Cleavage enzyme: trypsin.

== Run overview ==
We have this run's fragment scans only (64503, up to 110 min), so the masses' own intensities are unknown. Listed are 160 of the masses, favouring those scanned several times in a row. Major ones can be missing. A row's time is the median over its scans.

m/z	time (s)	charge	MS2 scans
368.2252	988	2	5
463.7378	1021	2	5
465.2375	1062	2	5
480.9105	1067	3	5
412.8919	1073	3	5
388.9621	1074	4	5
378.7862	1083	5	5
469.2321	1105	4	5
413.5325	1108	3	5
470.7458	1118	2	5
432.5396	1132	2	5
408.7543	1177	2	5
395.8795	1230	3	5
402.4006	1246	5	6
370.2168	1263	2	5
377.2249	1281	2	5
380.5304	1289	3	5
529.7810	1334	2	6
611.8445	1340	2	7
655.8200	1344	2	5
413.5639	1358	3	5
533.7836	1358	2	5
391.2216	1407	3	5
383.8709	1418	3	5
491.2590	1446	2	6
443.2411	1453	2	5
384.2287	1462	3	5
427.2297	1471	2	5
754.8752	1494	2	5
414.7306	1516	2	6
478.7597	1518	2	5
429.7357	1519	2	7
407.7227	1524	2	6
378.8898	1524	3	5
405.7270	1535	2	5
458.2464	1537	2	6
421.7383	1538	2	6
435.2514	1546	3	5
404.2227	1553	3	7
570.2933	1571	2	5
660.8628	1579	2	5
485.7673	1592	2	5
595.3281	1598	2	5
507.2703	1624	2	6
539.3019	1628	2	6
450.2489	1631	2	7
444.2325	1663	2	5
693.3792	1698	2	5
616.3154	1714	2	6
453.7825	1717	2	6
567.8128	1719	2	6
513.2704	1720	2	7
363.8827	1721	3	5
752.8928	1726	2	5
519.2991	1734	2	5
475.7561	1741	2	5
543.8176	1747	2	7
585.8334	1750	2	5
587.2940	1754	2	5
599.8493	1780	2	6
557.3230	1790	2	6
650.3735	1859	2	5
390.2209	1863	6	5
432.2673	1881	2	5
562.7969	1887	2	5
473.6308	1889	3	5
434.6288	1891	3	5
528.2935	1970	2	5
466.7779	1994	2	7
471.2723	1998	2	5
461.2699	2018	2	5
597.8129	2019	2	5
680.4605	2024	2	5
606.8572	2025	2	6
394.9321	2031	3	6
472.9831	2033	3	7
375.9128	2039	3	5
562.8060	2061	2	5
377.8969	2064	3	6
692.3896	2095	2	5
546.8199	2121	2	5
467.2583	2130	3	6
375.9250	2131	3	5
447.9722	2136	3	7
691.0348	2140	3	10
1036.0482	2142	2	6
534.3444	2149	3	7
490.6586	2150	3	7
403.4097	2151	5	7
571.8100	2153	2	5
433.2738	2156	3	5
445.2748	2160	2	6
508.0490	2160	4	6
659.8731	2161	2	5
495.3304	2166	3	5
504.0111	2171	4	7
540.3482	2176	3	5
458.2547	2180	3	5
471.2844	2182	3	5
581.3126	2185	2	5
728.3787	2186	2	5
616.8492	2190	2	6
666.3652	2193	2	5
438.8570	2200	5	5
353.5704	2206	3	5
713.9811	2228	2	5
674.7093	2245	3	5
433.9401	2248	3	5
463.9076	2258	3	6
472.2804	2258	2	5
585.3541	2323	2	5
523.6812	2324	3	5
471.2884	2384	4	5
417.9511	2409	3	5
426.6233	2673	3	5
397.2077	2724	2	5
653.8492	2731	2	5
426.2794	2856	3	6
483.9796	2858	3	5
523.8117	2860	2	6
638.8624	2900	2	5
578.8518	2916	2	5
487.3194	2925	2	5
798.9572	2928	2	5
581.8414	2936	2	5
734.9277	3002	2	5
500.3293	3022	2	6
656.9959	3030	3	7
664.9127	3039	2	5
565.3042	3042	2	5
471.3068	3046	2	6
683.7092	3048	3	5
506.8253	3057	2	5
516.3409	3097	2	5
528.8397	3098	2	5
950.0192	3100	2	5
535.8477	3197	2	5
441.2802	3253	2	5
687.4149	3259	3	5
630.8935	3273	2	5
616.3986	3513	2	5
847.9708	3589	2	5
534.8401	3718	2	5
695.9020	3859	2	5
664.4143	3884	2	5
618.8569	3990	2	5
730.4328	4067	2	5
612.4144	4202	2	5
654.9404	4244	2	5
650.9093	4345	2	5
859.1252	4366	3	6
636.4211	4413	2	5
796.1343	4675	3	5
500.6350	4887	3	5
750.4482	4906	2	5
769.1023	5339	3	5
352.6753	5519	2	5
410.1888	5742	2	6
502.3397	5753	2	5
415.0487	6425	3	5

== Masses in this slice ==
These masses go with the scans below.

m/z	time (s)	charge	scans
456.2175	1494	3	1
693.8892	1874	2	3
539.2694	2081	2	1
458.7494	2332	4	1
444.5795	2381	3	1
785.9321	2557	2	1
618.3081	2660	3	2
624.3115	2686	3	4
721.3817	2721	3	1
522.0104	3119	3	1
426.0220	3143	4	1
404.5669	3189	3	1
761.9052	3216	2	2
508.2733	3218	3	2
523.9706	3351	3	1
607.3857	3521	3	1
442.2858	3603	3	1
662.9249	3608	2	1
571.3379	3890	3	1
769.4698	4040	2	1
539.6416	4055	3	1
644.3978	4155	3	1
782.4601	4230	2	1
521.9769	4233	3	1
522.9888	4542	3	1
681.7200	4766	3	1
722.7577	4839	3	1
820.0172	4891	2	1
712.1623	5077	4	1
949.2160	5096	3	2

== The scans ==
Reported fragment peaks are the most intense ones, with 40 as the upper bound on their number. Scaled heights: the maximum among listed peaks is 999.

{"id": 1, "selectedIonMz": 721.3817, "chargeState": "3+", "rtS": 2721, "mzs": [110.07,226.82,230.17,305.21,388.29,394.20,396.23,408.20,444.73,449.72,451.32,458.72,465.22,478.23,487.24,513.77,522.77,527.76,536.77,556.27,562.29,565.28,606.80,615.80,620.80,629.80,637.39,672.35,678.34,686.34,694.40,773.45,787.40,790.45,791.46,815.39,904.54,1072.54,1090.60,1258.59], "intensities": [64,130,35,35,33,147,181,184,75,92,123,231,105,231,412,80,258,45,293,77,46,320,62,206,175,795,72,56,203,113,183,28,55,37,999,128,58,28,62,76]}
Proposed peptides:
1. [TMTpro]-DNSGHTGVGEIPGGEK[TMTpro] (high, 99%)
Peak labels: 451.32 -> y1, 637.39 -> y3, 694.40 -> y4, 791.46 -> y5, 396.23 -> y5^2+, 904.54 -> y6, 1090.60 -> y8, 678.34 -> b4, 815.39 -> b5, 408.20 -> b5^2+, 458.72 -> b6^2+, 487.24 -> b7^2+, 1072.54 -> b8, 536.77 -> b8^2+, 565.28 -> b9^2+, 1258.59 -> b10, 629.80 -> b10^2+, 686.34 -> b11^2+, 773.45 -> y5-18, 449.72 -> b6-18^2+, 478.23 -> b7-18^2+, 527.76 -> b8-18^2+, 556.27 -> b9-18^2+, 620.80 -> b10-18^2+, 787.40 -> a5, 110.07 -> immonium H, 305.21 -> cleaved tag

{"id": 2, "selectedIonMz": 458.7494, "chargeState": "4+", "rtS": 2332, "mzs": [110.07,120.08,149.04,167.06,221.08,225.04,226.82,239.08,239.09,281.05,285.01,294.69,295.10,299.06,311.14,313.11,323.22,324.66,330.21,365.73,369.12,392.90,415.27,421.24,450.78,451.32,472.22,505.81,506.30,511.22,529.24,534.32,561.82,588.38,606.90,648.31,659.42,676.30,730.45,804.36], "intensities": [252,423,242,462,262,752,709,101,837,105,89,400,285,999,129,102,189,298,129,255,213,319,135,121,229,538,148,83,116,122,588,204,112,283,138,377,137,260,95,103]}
Proposed peptides:
1. ERGEGFQQAVAAHK[TMTpro] (high, 99%)
Peak labels: 451.32 -> y1, 588.38 -> y2, 294.69 -> y2^2+, 659.42 -> y3, 330.21 -> y3^2+, 730.45 -> y4, 365.73 -> y4^2+, 415.27 -> y5^2+, 450.78 -> y6^2+, 472.22 -> b4, 529.24 -> b5, 676.30 -> b6, 804.36 -> b7, 506.30 -> y7-17^2+, 511.22 -> b5-18, 648.31 -> a6, 110.07 -> immonium H, 120.08 -> immonium F

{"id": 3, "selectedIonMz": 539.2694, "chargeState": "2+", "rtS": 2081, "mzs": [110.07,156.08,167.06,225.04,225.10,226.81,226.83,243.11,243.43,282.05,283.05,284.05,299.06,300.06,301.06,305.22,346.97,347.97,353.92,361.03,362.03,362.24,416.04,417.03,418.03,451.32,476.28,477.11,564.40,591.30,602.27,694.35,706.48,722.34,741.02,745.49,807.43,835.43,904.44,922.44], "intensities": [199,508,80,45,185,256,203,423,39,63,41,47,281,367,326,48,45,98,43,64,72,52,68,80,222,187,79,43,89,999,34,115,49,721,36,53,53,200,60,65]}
Proposed peptides:
1. [TMTpro]-GNDMISH (high, 99%)
Peak labels: 156.08 -> y1, 243.11 -> y2, 362.24 -> b1, 476.28 -> b2, 591.30 -> b3, 722.34 -> b4, 835.43 -> b5, 225.10 -> y2-18, 694.35 -> a4, 807.43 -> a5, 110.07 -> immonium H, 305.22 -> cleaved tag

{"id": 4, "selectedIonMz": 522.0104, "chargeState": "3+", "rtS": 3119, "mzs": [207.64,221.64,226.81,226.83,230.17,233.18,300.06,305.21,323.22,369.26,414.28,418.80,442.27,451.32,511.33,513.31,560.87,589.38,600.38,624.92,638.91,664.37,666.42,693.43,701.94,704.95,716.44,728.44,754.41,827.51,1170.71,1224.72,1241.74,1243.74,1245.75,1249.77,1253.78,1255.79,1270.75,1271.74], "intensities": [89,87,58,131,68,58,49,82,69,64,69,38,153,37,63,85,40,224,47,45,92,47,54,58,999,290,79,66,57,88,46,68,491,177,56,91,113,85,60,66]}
Proposed peptides:
1. [TMTpro]-K[TMTpro]VQGVGVLR (high, 99%)
Peak labels: 600.38 -> y6, 728.44 -> y7, 827.51 -> y8, 369.26 -> b1^2+, 418.80 -> b2^2+, 511.33 -> b4^2+, 560.87 -> b5^2+, 589.38 -> b6^2+, 638.91 -> b7^2+, 305.21 -> cleaved tag

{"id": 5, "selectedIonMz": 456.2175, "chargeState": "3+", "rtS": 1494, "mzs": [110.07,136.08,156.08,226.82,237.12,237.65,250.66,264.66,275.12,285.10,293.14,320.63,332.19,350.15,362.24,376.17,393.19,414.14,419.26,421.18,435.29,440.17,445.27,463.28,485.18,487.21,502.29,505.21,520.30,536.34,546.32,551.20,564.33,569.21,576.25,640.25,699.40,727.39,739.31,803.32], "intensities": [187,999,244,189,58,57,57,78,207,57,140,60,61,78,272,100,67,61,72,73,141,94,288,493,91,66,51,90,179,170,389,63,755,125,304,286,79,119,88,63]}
Proposed peptides:
1. [TMTpro]-GTTYAEM[Oxidation]HH (high, 99%)
Peak labels: 156.08 -> y1, 293.14 -> y2, 440.17 -> y3, 569.21 -> y4, 640.25 -> y5, 320.63 -> y5^2+, 803.32 -> y6, 362.24 -> b1, 463.28 -> b2, 564.33 -> b3, 727.39 -> b4, 275.12 -> y2-18, 376.17 -> y3-64, 505.21 -> y4-64, 551.20 -> y4-18, 576.25 -> y5-64, 739.31 -> y6-64, 445.27 -> b2-18, 546.32 -> b3-18, 435.29 -> a2, 536.34 -> a3, 699.40 -> a4, 285.10 -> int(M[Oxidation]H), 414.14 -> int(EM[Oxidation]H), 485.18 -> int(AEM[Oxidation]H), 110.07 -> immonium H, 136.08 -> immonium Y

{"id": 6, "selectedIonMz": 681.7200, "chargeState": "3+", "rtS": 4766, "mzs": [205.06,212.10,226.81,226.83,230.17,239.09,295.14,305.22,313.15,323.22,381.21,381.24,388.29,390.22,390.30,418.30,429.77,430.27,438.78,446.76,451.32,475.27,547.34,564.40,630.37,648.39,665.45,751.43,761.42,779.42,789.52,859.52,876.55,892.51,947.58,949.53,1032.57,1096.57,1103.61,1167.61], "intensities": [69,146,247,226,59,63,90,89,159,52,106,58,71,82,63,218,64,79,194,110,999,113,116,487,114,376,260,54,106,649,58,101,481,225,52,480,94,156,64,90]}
Proposed peptides:
1. [TMTpro]-IETMLGM[Oxidation]APNTLK[TMTpro] (high, 99%)
Peak labels: 451.32 -> y1, 564.40 -> y2, 665.45 -> y3, 876.55 -> y5, 438.78 -> y5^2+, 947.58 -> y6, 418.30 -> b1, 547.34 -> b2, 648.39 -> b3, 779.42 -> b4, 892.51 -> b5, 949.53 -> b6, 1096.57 -> b7, 1167.61 -> b8, 381.24 -> y4-18^2+, 859.52 -> y5-17, 429.77 -> y5-18^2+, 430.27 -> y5-17^2+, 630.37 -> b3-18, 761.42 -> b4-18, 1032.57 -> b7-64, 1103.61 -> b8-64, 390.30 -> a1, 751.43 -> a4, 205.06 -> int(GM[Oxidation]), 212.10 -> int(PN), 295.14 -> int(PNT-18), 313.15 -> int(PNT), 305.22 -> cleaved tag

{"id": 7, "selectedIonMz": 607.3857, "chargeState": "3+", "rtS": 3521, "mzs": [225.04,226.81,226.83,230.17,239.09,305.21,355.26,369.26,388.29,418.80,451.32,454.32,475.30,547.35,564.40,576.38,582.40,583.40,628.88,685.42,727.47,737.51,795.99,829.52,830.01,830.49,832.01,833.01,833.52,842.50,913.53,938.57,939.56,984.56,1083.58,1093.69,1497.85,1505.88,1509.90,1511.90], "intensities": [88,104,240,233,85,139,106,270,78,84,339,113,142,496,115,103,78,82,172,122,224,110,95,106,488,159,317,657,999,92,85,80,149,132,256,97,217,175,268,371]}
Proposed peptides:
1. [TMTpro]-K[TMTpro]VAADYLK[TMTpro] (high, 99%)
Peak labels: 451.32 -> y1, 564.40 -> y2, 727.47 -> y3, 842.50 -> y4, 913.53 -> y5, 984.56 -> y6, 737.51 -> b1, 369.26 -> b1^2+, 418.80 -> b2^2+, 454.32 -> b3^2+, 1093.69 -> b5, 547.35 -> b5^2+, 628.88 -> b6^2+, 685.42 -> b7^2+, 305.21 -> cleaved tag

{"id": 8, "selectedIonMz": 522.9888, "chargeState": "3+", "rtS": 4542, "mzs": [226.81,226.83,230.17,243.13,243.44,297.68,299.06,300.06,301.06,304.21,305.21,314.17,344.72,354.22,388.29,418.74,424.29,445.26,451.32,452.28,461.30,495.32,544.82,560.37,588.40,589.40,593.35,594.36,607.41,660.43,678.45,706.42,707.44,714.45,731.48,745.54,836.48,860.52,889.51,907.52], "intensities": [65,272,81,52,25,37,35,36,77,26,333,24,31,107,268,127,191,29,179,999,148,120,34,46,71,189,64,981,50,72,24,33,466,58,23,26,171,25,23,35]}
Proposed peptides: no confident match

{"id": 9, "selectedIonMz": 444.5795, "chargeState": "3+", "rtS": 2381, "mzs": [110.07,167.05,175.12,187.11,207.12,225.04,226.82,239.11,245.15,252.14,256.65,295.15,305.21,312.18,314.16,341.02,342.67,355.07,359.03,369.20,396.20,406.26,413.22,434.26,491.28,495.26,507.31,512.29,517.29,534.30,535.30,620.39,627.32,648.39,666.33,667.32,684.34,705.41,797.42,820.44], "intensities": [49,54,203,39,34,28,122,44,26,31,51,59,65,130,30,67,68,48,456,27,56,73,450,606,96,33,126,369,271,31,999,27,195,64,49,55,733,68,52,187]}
Proposed peptides:
1. [TMTpro]-ETLGDVTHR (high, 99%)
Peak labels: 175.12 -> y1, 312.18 -> y2, 413.22 -> y3, 207.12 -> y3^2+, 512.29 -> y4, 256.65 -> y4^2+, 627.32 -> y5, 314.16 -> y5^2+, 684.34 -> y6, 342.67 -> y6^2+, 797.42 -> y7, 434.26 -> b1, 535.30 -> b2, 648.39 -> b3, 705.41 -> b4, 820.44 -> b5, 295.15 -> y2-17, 396.20 -> y3-17, 495.26 -> y4-17, 666.33 -> y6-18, 667.32 -> y6-17, 517.29 -> b2-18, 406.26 -> a1, 507.31 -> a2, 620.39 -> a3, 239.11 -> int(TH), 110.07 -> immonium H, 305.21 -> cleaved tag

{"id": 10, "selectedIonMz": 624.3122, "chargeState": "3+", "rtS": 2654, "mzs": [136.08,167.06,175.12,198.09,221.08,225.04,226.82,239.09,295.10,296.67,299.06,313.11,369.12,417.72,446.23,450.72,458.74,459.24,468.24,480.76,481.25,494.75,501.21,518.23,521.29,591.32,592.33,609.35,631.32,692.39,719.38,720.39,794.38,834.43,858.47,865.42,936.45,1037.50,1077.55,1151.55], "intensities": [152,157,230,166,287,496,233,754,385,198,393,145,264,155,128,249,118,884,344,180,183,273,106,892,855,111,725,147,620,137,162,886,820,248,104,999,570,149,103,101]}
Proposed peptides:
1. [TMTpro]-TDAQNTAAYIGNGDR (high, 99%)
Peak labels: 175.12 -> y1, 518.23 -> y5, 631.32 -> y6, 794.38 -> y7, 865.42 -> y8, 936.45 -> y9, 1037.50 -> y10, 1151.55 -> y11, 521.29 -> b2, 592.33 -> b3, 720.39 -> b4, 834.43 -> b5, 1077.55 -> b8, 501.21 -> y5-17, 692.39 -> a4, 136.08 -> immonium Y

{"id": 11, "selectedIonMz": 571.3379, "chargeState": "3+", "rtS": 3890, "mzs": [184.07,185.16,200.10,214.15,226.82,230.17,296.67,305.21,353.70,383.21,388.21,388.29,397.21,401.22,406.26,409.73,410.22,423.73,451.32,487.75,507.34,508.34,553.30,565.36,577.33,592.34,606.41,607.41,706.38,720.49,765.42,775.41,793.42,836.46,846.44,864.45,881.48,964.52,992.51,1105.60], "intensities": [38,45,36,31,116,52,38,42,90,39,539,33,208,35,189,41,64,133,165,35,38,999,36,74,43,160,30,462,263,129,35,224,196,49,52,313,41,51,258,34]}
Proposed peptides:
1. [TMTpro]-TWNSAQLVGK[TMTpro] (high, 99%)
Peak labels: 451.32 -> y1, 508.34 -> y2, 607.41 -> y3, 720.49 -> y4, 406.26 -> b1, 592.34 -> b2, 706.38 -> b3, 793.42 -> b4, 864.45 -> b5, 992.51 -> b6, 1105.60 -> b7, 775.41 -> b4-18, 846.44 -> b5-18, 765.42 -> a4, 836.46 -> a5, 964.52 -> a6, 200.10 -> int(AQ), 305.21 -> cleaved tag

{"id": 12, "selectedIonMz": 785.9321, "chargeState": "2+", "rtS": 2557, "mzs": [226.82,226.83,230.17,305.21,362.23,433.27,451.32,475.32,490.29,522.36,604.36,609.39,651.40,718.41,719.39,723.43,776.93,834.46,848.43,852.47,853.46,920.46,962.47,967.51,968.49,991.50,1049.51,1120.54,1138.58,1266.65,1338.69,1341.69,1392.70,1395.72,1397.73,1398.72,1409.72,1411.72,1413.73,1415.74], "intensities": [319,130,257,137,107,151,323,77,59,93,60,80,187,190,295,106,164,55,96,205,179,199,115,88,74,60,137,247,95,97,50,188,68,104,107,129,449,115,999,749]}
Proposed peptides:
1. [TMTpro]-GLEDENSAK[TMTpro] (high, 99%)
Peak labels: 451.32 -> y1, 522.36 -> y2, 609.39 -> y3, 723.43 -> y4, 852.47 -> y5, 967.51 -> y6, 362.23 -> b1, 475.32 -> b2, 604.36 -> b3, 719.39 -> b4, 848.43 -> b5, 962.47 -> b6, 1049.51 -> b7, 1120.54 -> b8, 834.46 -> y5-18, 776.93 -> p-18^2+, 305.21 -> cleaved tag

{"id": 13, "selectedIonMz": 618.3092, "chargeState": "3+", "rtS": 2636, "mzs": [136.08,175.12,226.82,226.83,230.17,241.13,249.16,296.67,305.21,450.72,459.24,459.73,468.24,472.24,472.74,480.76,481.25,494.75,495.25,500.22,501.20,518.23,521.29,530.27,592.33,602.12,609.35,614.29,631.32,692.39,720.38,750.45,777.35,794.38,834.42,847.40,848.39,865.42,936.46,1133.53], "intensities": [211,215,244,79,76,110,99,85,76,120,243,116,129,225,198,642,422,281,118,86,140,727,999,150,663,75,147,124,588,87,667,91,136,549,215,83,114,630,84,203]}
Compared with scan 10, this peptide measures about 18.01 Da lighter. Shared peaks include that scan's b4, b5, y1, y5, y6, y7, y8 and y9. Shifted by that mass: that scan's y11 to 1133.53.
Proposed peptides:
1. [TMTpro]-TDAQNT[Dehydrated]AAYIGNGDR (fairly high, 90%)
Peak labels: 175.12 -> y1, 518.23 -> y5, 631.32 -> y6, 794.38 -> y7, 865.42 -> y8, 936.46 -> y9, 1133.53 -> y11, 521.29 -> b2, 592.33 -> b3, 720.38 -> b4, 834.42 -> b5, 500.22 -> y5-18, 501.20 -> y5-17, 614.29 -> y6-17, 777.35 -> y7-17, 847.40 -> y8-18, 848.39 -> y8-17, 692.39 -> a4, 136.08 -> immonium Y, 305.21 -> cleaved tag

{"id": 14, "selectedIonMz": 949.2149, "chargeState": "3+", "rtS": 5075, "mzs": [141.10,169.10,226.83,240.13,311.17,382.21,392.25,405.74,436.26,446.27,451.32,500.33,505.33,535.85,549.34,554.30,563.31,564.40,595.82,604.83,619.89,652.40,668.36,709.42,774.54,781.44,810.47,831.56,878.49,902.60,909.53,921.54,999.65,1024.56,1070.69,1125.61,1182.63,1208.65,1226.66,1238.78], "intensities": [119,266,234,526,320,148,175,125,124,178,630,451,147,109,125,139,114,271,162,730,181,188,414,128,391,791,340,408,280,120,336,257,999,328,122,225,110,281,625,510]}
Proposed peptides:
1. [TMTpro]-SLFGTVDTTPAAAAPAAPAGPLIK[TMTpro] (high, 99%)
Peak labels: 451.32 -> y1, 564.40 -> y2, 774.54 -> y4, 831.56 -> y5, 902.60 -> y6, 999.65 -> y7, 500.33 -> y7^2+, 1070.69 -> y8, 535.85 -> y8^2+, 1238.78 -> y10, 619.89 -> y10^2+, 392.25 -> b1, 505.33 -> b2, 652.40 -> b3, 709.42 -> b4, 810.47 -> b5, 909.53 -> b6, 1024.56 -> b7, 1125.61 -> b8, 1226.66 -> b9, 1208.65 -> b9-18, 141.10 -> int(PA-28), 169.10 -> int(PA), 240.13 -> int(PAA), 311.17 -> int(PAAA), 382.21 -> int(PAAAA), 436.26 -> int(PAGPL), 549.34 -> int(PAGPLI)

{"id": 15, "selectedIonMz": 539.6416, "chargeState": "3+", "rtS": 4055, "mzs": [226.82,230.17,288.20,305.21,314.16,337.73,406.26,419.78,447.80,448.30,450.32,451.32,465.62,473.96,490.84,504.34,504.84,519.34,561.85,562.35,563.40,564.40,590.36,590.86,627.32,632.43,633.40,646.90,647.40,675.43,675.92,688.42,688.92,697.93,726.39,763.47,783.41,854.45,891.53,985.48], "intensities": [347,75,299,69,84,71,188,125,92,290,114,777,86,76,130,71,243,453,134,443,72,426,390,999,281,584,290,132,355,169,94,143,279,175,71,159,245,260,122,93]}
Proposed peptides:
1. [TMTpro]-TLLMAGVSHDLR (high, 99%)
Peak labels: 288.20 -> y2, 627.32 -> y5, 314.16 -> y5^2+, 726.39 -> y6, 783.41 -> y7, 854.45 -> y8, 985.48 -> y9, 406.26 -> b1, 519.34 -> b2, 632.43 -> b3, 763.47 -> b4, 891.53 -> b6, 305.21 -> cleaved tag

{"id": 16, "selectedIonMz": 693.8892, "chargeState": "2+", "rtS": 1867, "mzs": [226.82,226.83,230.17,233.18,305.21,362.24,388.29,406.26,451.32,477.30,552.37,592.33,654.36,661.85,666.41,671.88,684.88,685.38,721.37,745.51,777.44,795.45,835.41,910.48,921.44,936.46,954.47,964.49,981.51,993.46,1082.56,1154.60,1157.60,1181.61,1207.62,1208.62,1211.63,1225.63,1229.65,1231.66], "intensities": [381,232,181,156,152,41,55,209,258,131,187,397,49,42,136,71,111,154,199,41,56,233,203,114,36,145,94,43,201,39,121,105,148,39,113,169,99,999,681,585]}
Proposed peptides:
1. [TMTpro]-TADENTK[TMTpro] (high, 99%)
Peak labels: 451.32 -> y1, 552.37 -> y2, 666.41 -> y3, 795.45 -> y4, 910.48 -> y5, 981.51 -> y6, 406.26 -> b1, 477.30 -> b2, 592.33 -> b3, 721.37 -> b4, 835.41 -> b5, 936.46 -> b6, 777.44 -> y4-18, 964.49 -> y6-17, 684.88 -> p-18^2+, 685.38 -> p-17^2+, 305.21 -> cleaved tag

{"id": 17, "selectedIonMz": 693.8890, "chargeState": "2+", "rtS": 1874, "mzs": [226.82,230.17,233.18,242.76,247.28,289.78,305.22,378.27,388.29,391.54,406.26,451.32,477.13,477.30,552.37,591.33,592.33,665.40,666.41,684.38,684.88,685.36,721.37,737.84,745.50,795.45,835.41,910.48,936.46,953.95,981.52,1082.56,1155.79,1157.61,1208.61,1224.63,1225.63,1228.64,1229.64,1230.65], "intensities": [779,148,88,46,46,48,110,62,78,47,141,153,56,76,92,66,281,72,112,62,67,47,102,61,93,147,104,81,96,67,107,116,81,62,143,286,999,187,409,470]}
Same precursor as scan 16 and at about the same time. Shared peaks include that scan's b5, b6, y1, y2, y3, y4, y5 and y6.
Proposed peptides:
1. [TMTpro]-TADENTK[TMTpro] (high, 99%)
Peak labels: 451.32 -> y1, 552.37 -> y2, 666.41 -> y3, 795.45 -> y4, 910.48 -> y5, 981.52 -> y6, 406.26 -> b1, 477.30 -> b2, 592.33 -> b3, 721.37 -> b4, 835.41 -> b5, 936.46 -> b6, 378.27 -> a1, 684.88 -> p-18^2+, 305.22 -> cleaved tag

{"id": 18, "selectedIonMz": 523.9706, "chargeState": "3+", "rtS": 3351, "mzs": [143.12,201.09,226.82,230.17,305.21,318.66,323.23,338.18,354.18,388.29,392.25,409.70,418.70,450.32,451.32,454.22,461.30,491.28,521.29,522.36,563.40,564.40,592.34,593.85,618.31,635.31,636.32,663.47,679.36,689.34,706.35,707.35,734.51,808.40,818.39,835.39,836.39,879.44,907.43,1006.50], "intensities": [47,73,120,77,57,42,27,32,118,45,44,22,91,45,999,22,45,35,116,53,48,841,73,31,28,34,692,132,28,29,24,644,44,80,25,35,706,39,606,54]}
Proposed peptides:
1. [TMTpro]-SEDAEAVLK[TMTpro] (high, 99%)
Peak labels: 451.32 -> y1, 564.40 -> y2, 663.47 -> y3, 734.51 -> y4, 392.25 -> b1, 521.29 -> b2, 636.32 -> b3, 707.35 -> b4, 836.39 -> b5, 907.43 -> b6, 1006.50 -> b7, 618.31 -> b3-18, 689.34 -> b4-18, 818.39 -> b5-18, 679.36 -> a4, 808.40 -> a5, 879.44 -> a6, 201.09 -> int(AE), 305.21 -> cleaved tag

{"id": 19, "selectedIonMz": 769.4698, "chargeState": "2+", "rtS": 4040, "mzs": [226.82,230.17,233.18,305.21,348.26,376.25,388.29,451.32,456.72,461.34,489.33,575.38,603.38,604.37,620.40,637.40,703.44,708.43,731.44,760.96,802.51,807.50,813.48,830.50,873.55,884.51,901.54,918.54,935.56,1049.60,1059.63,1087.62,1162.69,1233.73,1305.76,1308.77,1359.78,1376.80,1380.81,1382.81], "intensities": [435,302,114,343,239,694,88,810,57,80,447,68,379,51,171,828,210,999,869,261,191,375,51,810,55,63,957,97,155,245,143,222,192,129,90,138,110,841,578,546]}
Proposed peptides:
1. [TMTpro]-ALNQVAWK[TMTpro] (high, 99%)
Peak labels: 451.32 -> y1, 637.40 -> y2, 708.43 -> y3, 807.50 -> y4, 935.56 -> y5, 1049.60 -> y6, 1162.69 -> y7, 376.25 -> b1, 489.33 -> b2, 603.38 -> b3, 731.44 -> b4, 830.50 -> b5, 901.54 -> b6, 1087.62 -> b7, 918.54 -> y5-17, 813.48 -> b5-17, 884.51 -> b6-17, 348.26 -> a1, 461.34 -> a2, 575.38 -> a3, 703.44 -> a4, 802.51 -> a5, 873.55 -> a6, 1059.63 -> a7, 760.96 -> p-17^2+, 305.21 -> cleaved tag

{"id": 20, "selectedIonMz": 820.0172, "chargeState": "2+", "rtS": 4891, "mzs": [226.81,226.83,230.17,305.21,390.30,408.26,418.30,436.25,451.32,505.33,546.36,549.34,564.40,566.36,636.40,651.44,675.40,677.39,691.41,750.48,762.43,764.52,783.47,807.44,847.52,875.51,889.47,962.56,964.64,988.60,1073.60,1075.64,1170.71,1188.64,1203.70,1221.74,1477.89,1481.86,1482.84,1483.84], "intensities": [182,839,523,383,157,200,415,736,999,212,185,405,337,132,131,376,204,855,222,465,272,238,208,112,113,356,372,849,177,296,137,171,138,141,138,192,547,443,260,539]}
Proposed peptides:
1. [TMTpro]-IQESILSLK[TMTpro] (high, 99%)
Peak labels: 451.32 -> y1, 564.40 -> y2, 651.44 -> y3, 764.52 -> y4, 964.64 -> y6, 1221.74 -> y8, 418.30 -> b1, 546.36 -> b2, 675.40 -> b3, 762.43 -> b4, 875.51 -> b5, 988.60 -> b6, 1075.64 -> b7, 1170.71 -> b8-18, 390.30 -> a1, 847.52 -> a5, 305.21 -> cleaved tag

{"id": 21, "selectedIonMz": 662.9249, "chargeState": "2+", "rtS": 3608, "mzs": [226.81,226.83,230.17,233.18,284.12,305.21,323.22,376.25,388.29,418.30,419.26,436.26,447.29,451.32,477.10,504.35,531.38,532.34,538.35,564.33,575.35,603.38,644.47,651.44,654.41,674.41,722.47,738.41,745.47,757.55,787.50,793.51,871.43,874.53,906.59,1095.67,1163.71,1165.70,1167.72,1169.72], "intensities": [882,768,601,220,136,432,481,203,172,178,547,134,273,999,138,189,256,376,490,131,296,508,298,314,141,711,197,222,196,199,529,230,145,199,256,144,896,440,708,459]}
Proposed peptides:
1. [TMTpro]-NLAALSK[TMTpro] (high, 99%)
Peak labels: 451.32 -> y1, 538.35 -> y2, 651.44 -> y3, 722.47 -> y4, 793.51 -> y5, 906.59 -> y6, 419.26 -> b1, 532.34 -> b2, 603.38 -> b3, 674.41 -> b4, 787.50 -> b5, 874.53 -> b6, 504.35 -> a2, 654.41 -> p-17^2+, 305.21 -> cleaved tag

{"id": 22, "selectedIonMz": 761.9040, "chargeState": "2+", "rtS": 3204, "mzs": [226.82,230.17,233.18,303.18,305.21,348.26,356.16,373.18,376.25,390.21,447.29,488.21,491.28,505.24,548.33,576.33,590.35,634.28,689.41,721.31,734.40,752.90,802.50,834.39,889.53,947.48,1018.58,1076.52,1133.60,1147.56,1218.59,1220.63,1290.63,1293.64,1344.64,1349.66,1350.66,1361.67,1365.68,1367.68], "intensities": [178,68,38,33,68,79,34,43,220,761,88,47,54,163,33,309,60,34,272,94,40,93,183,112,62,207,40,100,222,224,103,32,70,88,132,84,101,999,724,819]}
Proposed peptides:
1. [TMTpro]-AAEILSEDSQR (high, 99%)
Peak labels: 303.18 -> y2, 390.21 -> y3, 505.24 -> y4, 634.28 -> y5, 721.31 -> y6, 834.39 -> y7, 947.48 -> y8, 1076.52 -> y9, 1147.56 -> y10, 376.25 -> b1, 447.29 -> b2, 576.33 -> b3, 689.41 -> b4, 802.50 -> b5, 889.53 -> b6, 1018.58 -> b7, 1133.60 -> b8, 1220.63 -> b9, 373.18 -> y3-17, 488.21 -> y4-17, 348.26 -> a1, 548.33 -> a3, 752.90 -> p-18^2+, 305.21 -> cleaved tag

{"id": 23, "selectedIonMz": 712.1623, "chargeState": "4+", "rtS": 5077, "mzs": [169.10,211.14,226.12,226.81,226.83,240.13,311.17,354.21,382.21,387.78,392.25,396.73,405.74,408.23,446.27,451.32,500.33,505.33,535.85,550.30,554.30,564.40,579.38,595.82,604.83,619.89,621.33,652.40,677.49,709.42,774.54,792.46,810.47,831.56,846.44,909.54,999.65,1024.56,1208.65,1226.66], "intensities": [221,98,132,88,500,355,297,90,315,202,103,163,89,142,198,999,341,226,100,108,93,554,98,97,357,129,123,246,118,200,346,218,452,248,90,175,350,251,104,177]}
The same neutral mass as scan 14, at another charge and at about the same time. Shared peaks include scan 14's y1, y2, y4, y5, y7, y7^2+, y8^2+ and y10^2+.
Proposed peptides:
1. [TMTpro]-SLFGTVDTTPAAAAPAAPAGPLIK[TMTpro] (high, 99%)
Peak labels: 451.32 -> y1, 564.40 -> y2, 677.49 -> y3, 774.54 -> y4, 387.78 -> y4^2+, 831.56 -> y5, 999.65 -> y7, 500.33 -> y7^2+, 535.85 -> y8^2+, 619.89 -> y10^2+, 392.25 -> b1, 505.33 -> b2, 652.40 -> b3, 709.42 -> b4, 810.47 -> b5, 909.54 -> b6, 1024.56 -> b7, 1226.66 -> b9, 792.46 -> b5-18, 1208.65 -> b9-18, 169.10 -> int(PA), 211.14 -> int(PL), 226.12 -> int(PAG), 240.13 -> int(PAA), 311.17 -> int(PAAA), 382.21 -> int(PAAAA), 408.23 -> int(PAAPA)

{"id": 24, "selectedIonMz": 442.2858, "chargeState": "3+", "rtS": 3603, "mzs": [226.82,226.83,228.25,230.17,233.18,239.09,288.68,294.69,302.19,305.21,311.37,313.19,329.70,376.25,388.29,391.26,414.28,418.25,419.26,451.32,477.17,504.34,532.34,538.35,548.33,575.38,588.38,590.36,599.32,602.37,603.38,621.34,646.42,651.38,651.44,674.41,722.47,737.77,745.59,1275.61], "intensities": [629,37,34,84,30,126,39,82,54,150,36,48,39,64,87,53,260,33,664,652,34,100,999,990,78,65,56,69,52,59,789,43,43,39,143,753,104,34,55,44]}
The same neutral mass as scan 21, at another charge and at about the same time. Recurring here: that scan's b1, b2, b3, b4, y1, y2, y3 and y4.
Proposed peptides:
1. [TMTpro]-NLAALSK[TMTpro] (high, 99%)
Peak labels: 451.32 -> y1, 538.35 -> y2, 651.44 -> y3, 722.47 -> y4, 419.26 -> b1, 532.34 -> b2, 603.38 -> b3, 674.41 -> b4, 391.26 -> a1, 504.34 -> a2, 575.38 -> a3, 646.42 -> a4, 305.21 -> cleaved tag

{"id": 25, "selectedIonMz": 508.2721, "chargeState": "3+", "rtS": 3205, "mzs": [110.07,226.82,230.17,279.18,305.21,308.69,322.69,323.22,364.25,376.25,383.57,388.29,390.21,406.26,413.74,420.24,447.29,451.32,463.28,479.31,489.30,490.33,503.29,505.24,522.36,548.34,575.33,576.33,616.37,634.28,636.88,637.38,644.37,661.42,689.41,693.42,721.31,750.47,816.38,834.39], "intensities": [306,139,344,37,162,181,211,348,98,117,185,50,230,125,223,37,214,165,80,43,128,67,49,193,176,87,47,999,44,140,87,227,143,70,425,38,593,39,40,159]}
Same neutral mass as scan 22, at another charge and at about the same time. Shared peaks include that scan's b2, b3, b4, y3, y4, y5, y6 and y7.
Proposed peptides:
1. [TMTpro]-AAEILSEDSQR (high, 99%)
Peak labels: 390.21 -> y3, 505.24 -> y4, 634.28 -> y5, 721.31 -> y6, 834.39 -> y7, 376.25 -> b1, 447.29 -> b2, 576.33 -> b3, 689.41 -> b4, 816.38 -> y7-18, 548.34 -> a3, 661.42 -> a4, 305.21 -> cleaved tag

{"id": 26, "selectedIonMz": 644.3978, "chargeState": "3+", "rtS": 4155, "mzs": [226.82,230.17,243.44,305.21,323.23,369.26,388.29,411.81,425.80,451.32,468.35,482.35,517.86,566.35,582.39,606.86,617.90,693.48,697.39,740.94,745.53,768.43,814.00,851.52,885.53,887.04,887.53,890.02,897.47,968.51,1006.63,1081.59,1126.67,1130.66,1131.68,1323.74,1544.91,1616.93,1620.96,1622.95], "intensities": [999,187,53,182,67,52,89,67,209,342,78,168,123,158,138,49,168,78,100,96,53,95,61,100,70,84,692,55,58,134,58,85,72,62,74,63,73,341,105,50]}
Proposed peptides:
1. [TMTpro]-K[TMTpro]LIAEAMDK[TMTpro] (high, 99%)
Peak labels: 451.32 -> y1, 566.35 -> y2, 697.39 -> y3, 768.43 -> y4, 897.47 -> y5, 968.51 -> y6, 1081.59 -> y7, 369.26 -> b1^2+, 425.80 -> b2^2+, 482.35 -> b3^2+, 517.86 -> b4^2+, 582.39 -> b5^2+, 617.90 -> b6^2+, 740.94 -> b8^2+, 305.21 -> cleaved tag

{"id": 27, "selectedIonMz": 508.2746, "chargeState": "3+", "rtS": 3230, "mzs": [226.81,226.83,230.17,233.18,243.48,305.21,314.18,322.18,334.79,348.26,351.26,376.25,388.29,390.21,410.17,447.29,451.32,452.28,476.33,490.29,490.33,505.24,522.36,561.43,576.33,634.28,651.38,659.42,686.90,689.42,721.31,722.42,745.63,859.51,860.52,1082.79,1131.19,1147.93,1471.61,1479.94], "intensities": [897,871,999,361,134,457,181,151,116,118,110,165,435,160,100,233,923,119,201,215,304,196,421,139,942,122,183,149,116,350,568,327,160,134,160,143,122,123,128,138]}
The same precursor as scan 25 and at about the same time. The peaks in common include scan 25's b1, b2, b3, b4, y3, y4, y5 and y6.
Proposed peptides:
1. [TMTpro]-AAEILSEDSQR (high, 99%)
Peak labels: 390.21 -> y3, 505.24 -> y4, 634.28 -> y5, 721.31 -> y6, 376.25 -> b1, 447.29 -> b2, 576.33 -> b3, 689.42 -> b4, 348.26 -> a1, 305.21 -> cleaved tag

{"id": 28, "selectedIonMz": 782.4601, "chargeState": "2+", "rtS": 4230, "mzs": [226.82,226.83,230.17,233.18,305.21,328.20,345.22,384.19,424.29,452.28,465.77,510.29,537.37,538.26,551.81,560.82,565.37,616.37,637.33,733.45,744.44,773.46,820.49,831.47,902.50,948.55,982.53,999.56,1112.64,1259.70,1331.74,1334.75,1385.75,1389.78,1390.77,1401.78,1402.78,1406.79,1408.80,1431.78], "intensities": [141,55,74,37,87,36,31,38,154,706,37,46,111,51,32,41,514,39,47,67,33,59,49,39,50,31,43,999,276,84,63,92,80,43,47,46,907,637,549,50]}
Proposed peptides:
1. [TMTpro]-FIPASQATVLGR (high, 99%)
Peak labels: 345.22 -> y3, 616.37 -> y6, 744.44 -> y7, 831.47 -> y8, 902.50 -> y9, 999.56 -> y10, 1112.64 -> y11, 452.28 -> b1, 565.37 -> b2, 733.45 -> b4, 820.49 -> b5, 948.55 -> b6, 328.20 -> y3-17, 982.53 -> y10-17, 424.29 -> a1, 537.37 -> a2, 773.46 -> p-18^2+, 384.19 -> int(PASQ), 305.21 -> cleaved tag

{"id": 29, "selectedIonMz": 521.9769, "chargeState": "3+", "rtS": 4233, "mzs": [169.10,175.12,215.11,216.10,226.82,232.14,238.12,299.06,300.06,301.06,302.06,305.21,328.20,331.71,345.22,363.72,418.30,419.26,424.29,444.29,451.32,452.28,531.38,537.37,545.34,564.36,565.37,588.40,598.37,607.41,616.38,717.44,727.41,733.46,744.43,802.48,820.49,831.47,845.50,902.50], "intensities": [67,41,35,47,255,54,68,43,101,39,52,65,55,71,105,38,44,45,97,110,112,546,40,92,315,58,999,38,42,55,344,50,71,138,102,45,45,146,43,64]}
The same neutral mass as scan 28, in a different charge state and at about the same time. The peaks in common include scan 28's b2, b4, b5, y3, y6, y7, y8 and y9.
Proposed peptides:
1. [TMTpro]-FIPASQATVLGR (high, 99%)
Peak labels: 175.12 -> y1, 232.14 -> y2, 345.22 -> y3, 444.29 -> y4, 545.34 -> y5, 616.38 -> y6, 744.43 -> y7, 831.47 -> y8, 902.50 -> y9, 452.28 -> b1, 565.37 -> b2, 733.46 -> b4, 820.49 -> b5, 215.11 -> y2-17, 328.20 -> y3-17, 598.37 -> y6-18, 727.41 -> y7-17, 363.72 -> y7-18^2+, 802.48 -> b5-18, 424.29 -> a1, 537.37 -> a2, 169.10 -> int(PA), 216.10 -> int(SQ), 305.21 -> cleaved tag
Probable co-eluting peptide: [TMTpro]-IIGEQLGVK[TMTpro]/3 at m/z 522.34, with 451.32 -> y1, 531.38 -> b2, 588.40 -> b3, 607.41 -> y3, 717.44 -> b4, 845.50 -> b5

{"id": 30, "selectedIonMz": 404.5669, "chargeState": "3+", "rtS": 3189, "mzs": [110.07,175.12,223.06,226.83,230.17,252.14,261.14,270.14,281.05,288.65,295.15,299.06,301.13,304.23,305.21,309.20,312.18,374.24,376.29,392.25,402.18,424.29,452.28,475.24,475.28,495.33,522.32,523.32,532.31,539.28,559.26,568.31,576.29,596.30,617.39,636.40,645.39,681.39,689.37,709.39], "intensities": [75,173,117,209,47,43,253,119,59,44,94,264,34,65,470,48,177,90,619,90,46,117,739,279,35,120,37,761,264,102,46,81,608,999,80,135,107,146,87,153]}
Proposed peptides:
1. [TMTpro]-FAITYHR (high, 99%)
Peak labels: 175.12 -> y1, 312.18 -> y2, 475.24 -> y3, 576.29 -> y4, 288.65 -> y4^2+, 689.37 -> y5, 452.28 -> b1, 523.32 -> b2, 636.40 -> b3, 295.15 -> y2-17, 559.26 -> y4-17, 424.29 -> a1, 495.33 -> a2, 301.13 -> int(YH), 402.18 -> int(TYH), 110.07 -> immonium H, 305.21 -> cleaved tag

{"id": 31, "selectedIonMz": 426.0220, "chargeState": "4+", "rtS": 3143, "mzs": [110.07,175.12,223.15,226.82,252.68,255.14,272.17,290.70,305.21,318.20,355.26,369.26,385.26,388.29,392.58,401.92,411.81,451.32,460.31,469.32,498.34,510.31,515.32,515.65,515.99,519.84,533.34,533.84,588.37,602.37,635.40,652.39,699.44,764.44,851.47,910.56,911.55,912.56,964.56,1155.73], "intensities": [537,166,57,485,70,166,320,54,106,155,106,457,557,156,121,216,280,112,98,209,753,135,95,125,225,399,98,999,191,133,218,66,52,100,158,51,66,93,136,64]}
Proposed peptides:
1. [TMTpro]-K[TMTpro]ISEHLLPR (high, 99%)
Peak labels: 175.12 -> y1, 272.17 -> y2, 385.26 -> y3, 498.34 -> y4, 635.40 -> y5, 318.20 -> y5^2+, 764.44 -> y6, 851.47 -> y7, 964.56 -> y8, 369.26 -> b1^2+, 469.32 -> b3^2+, 533.84 -> b4^2+, 602.37 -> b5^2+, 401.92 -> b5^3+, 255.14 -> y2-17, 460.31 -> b3-18^2+, 110.07 -> immonium H, 305.21 -> cleaved tag

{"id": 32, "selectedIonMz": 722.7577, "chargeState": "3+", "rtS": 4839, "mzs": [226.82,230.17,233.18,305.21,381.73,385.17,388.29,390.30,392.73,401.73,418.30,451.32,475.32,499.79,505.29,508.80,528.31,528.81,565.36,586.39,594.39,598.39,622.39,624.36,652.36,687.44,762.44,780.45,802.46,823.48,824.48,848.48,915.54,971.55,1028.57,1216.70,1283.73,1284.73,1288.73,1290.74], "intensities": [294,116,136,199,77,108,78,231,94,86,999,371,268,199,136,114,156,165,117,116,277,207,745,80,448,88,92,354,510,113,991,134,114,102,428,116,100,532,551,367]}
Proposed peptides:
1. [TMTpro]-IPATDLTGLSLGTGNK[TMTpro] (high, 99%)
Peak labels: 451.32 -> y1, 565.36 -> y2, 622.39 -> y3, 780.45 -> y5, 418.30 -> b1, 586.39 -> b3, 687.44 -> b4, 802.46 -> b5, 915.54 -> b6, 762.44 -> y5-18, 381.73 -> y5-18^2+, 390.30 -> a1, 385.17 -> int(PATD), 305.21 -> cleaved tag
Probable co-eluting peptide: [TMTpro]-IGFPEFK[TMTpro]/2 at m/z 723.44, with 475.32 -> b2, 598.39 -> y2, 824.48 -> y4, 848.48 -> b5, 971.55 -> y5, 1028.57 -> y6

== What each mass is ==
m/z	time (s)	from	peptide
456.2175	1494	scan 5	[TMTpro]-GTTYAEM[Oxidation]HH
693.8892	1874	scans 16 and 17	[TMTpro]-TADENTK[TMTpro]
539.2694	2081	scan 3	[TMTpro]-GNDMISH
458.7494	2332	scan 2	ERGEGFQQAVAAHK[TMTpro]
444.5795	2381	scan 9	[TMTpro]-ETLGDVTHR
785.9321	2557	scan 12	[TMTpro]-GLEDENSAK[TMTpro]
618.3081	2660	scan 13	[TMTpro]-TDAQNT[Dehydrated]AAYIGNGDR
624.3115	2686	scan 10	[TMTpro]-TDAQNTAAYIGNGDR
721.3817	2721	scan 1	[TMTpro]-DNSGHTGVGEIPGGEK[TMTpro]
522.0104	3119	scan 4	[TMTpro]-K[TMTpro]VQGVGVLR
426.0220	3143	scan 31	[TMTpro]-K[TMTpro]ISEHLLPR
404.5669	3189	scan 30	[TMTpro]-FAITYHR
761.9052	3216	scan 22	[TMTpro]-AAEILSEDSQR
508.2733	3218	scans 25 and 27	[TMTpro]-AAEILSEDSQR
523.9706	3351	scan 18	[TMTpro]-SEDAEAVLK[TMTpro]
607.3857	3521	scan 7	[TMTpro]-K[TMTpro]VAADYLK[TMTpro]
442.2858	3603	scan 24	[TMTpro]-NLAALSK[TMTpro]
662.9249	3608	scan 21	[TMTpro]-NLAALSK[TMTpro]
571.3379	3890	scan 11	[TMTpro]-TWNSAQLVGK[TMTpro]
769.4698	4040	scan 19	[TMTpro]-ALNQVAWK[TMTpro]
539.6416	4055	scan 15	[TMTpro]-TLLMAGVSHDLR
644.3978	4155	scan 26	[TMTpro]-K[TMTpro]LIAEAMDK[TMTpro]
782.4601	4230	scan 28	[TMTpro]-FIPASQATVLGR
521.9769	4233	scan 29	[TMTpro]-FIPASQATVLGR
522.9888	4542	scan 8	unassigned
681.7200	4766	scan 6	[TMTpro]-IETMLGM[Oxidation]APNTLK[TMTpro]
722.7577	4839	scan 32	[TMTpro]-IPATDLTGLSLGTGNK[TMTpro]
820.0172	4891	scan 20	[TMTpro]-IQESILSLK[TMTpro]
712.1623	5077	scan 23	[TMTpro]-SLFGTVDTTPAAAAPAAPAGPLIK[TMTpro]
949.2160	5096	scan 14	[TMTpro]-SLFGTVDTTPAAAAPAAPAGPLIK[TMTpro]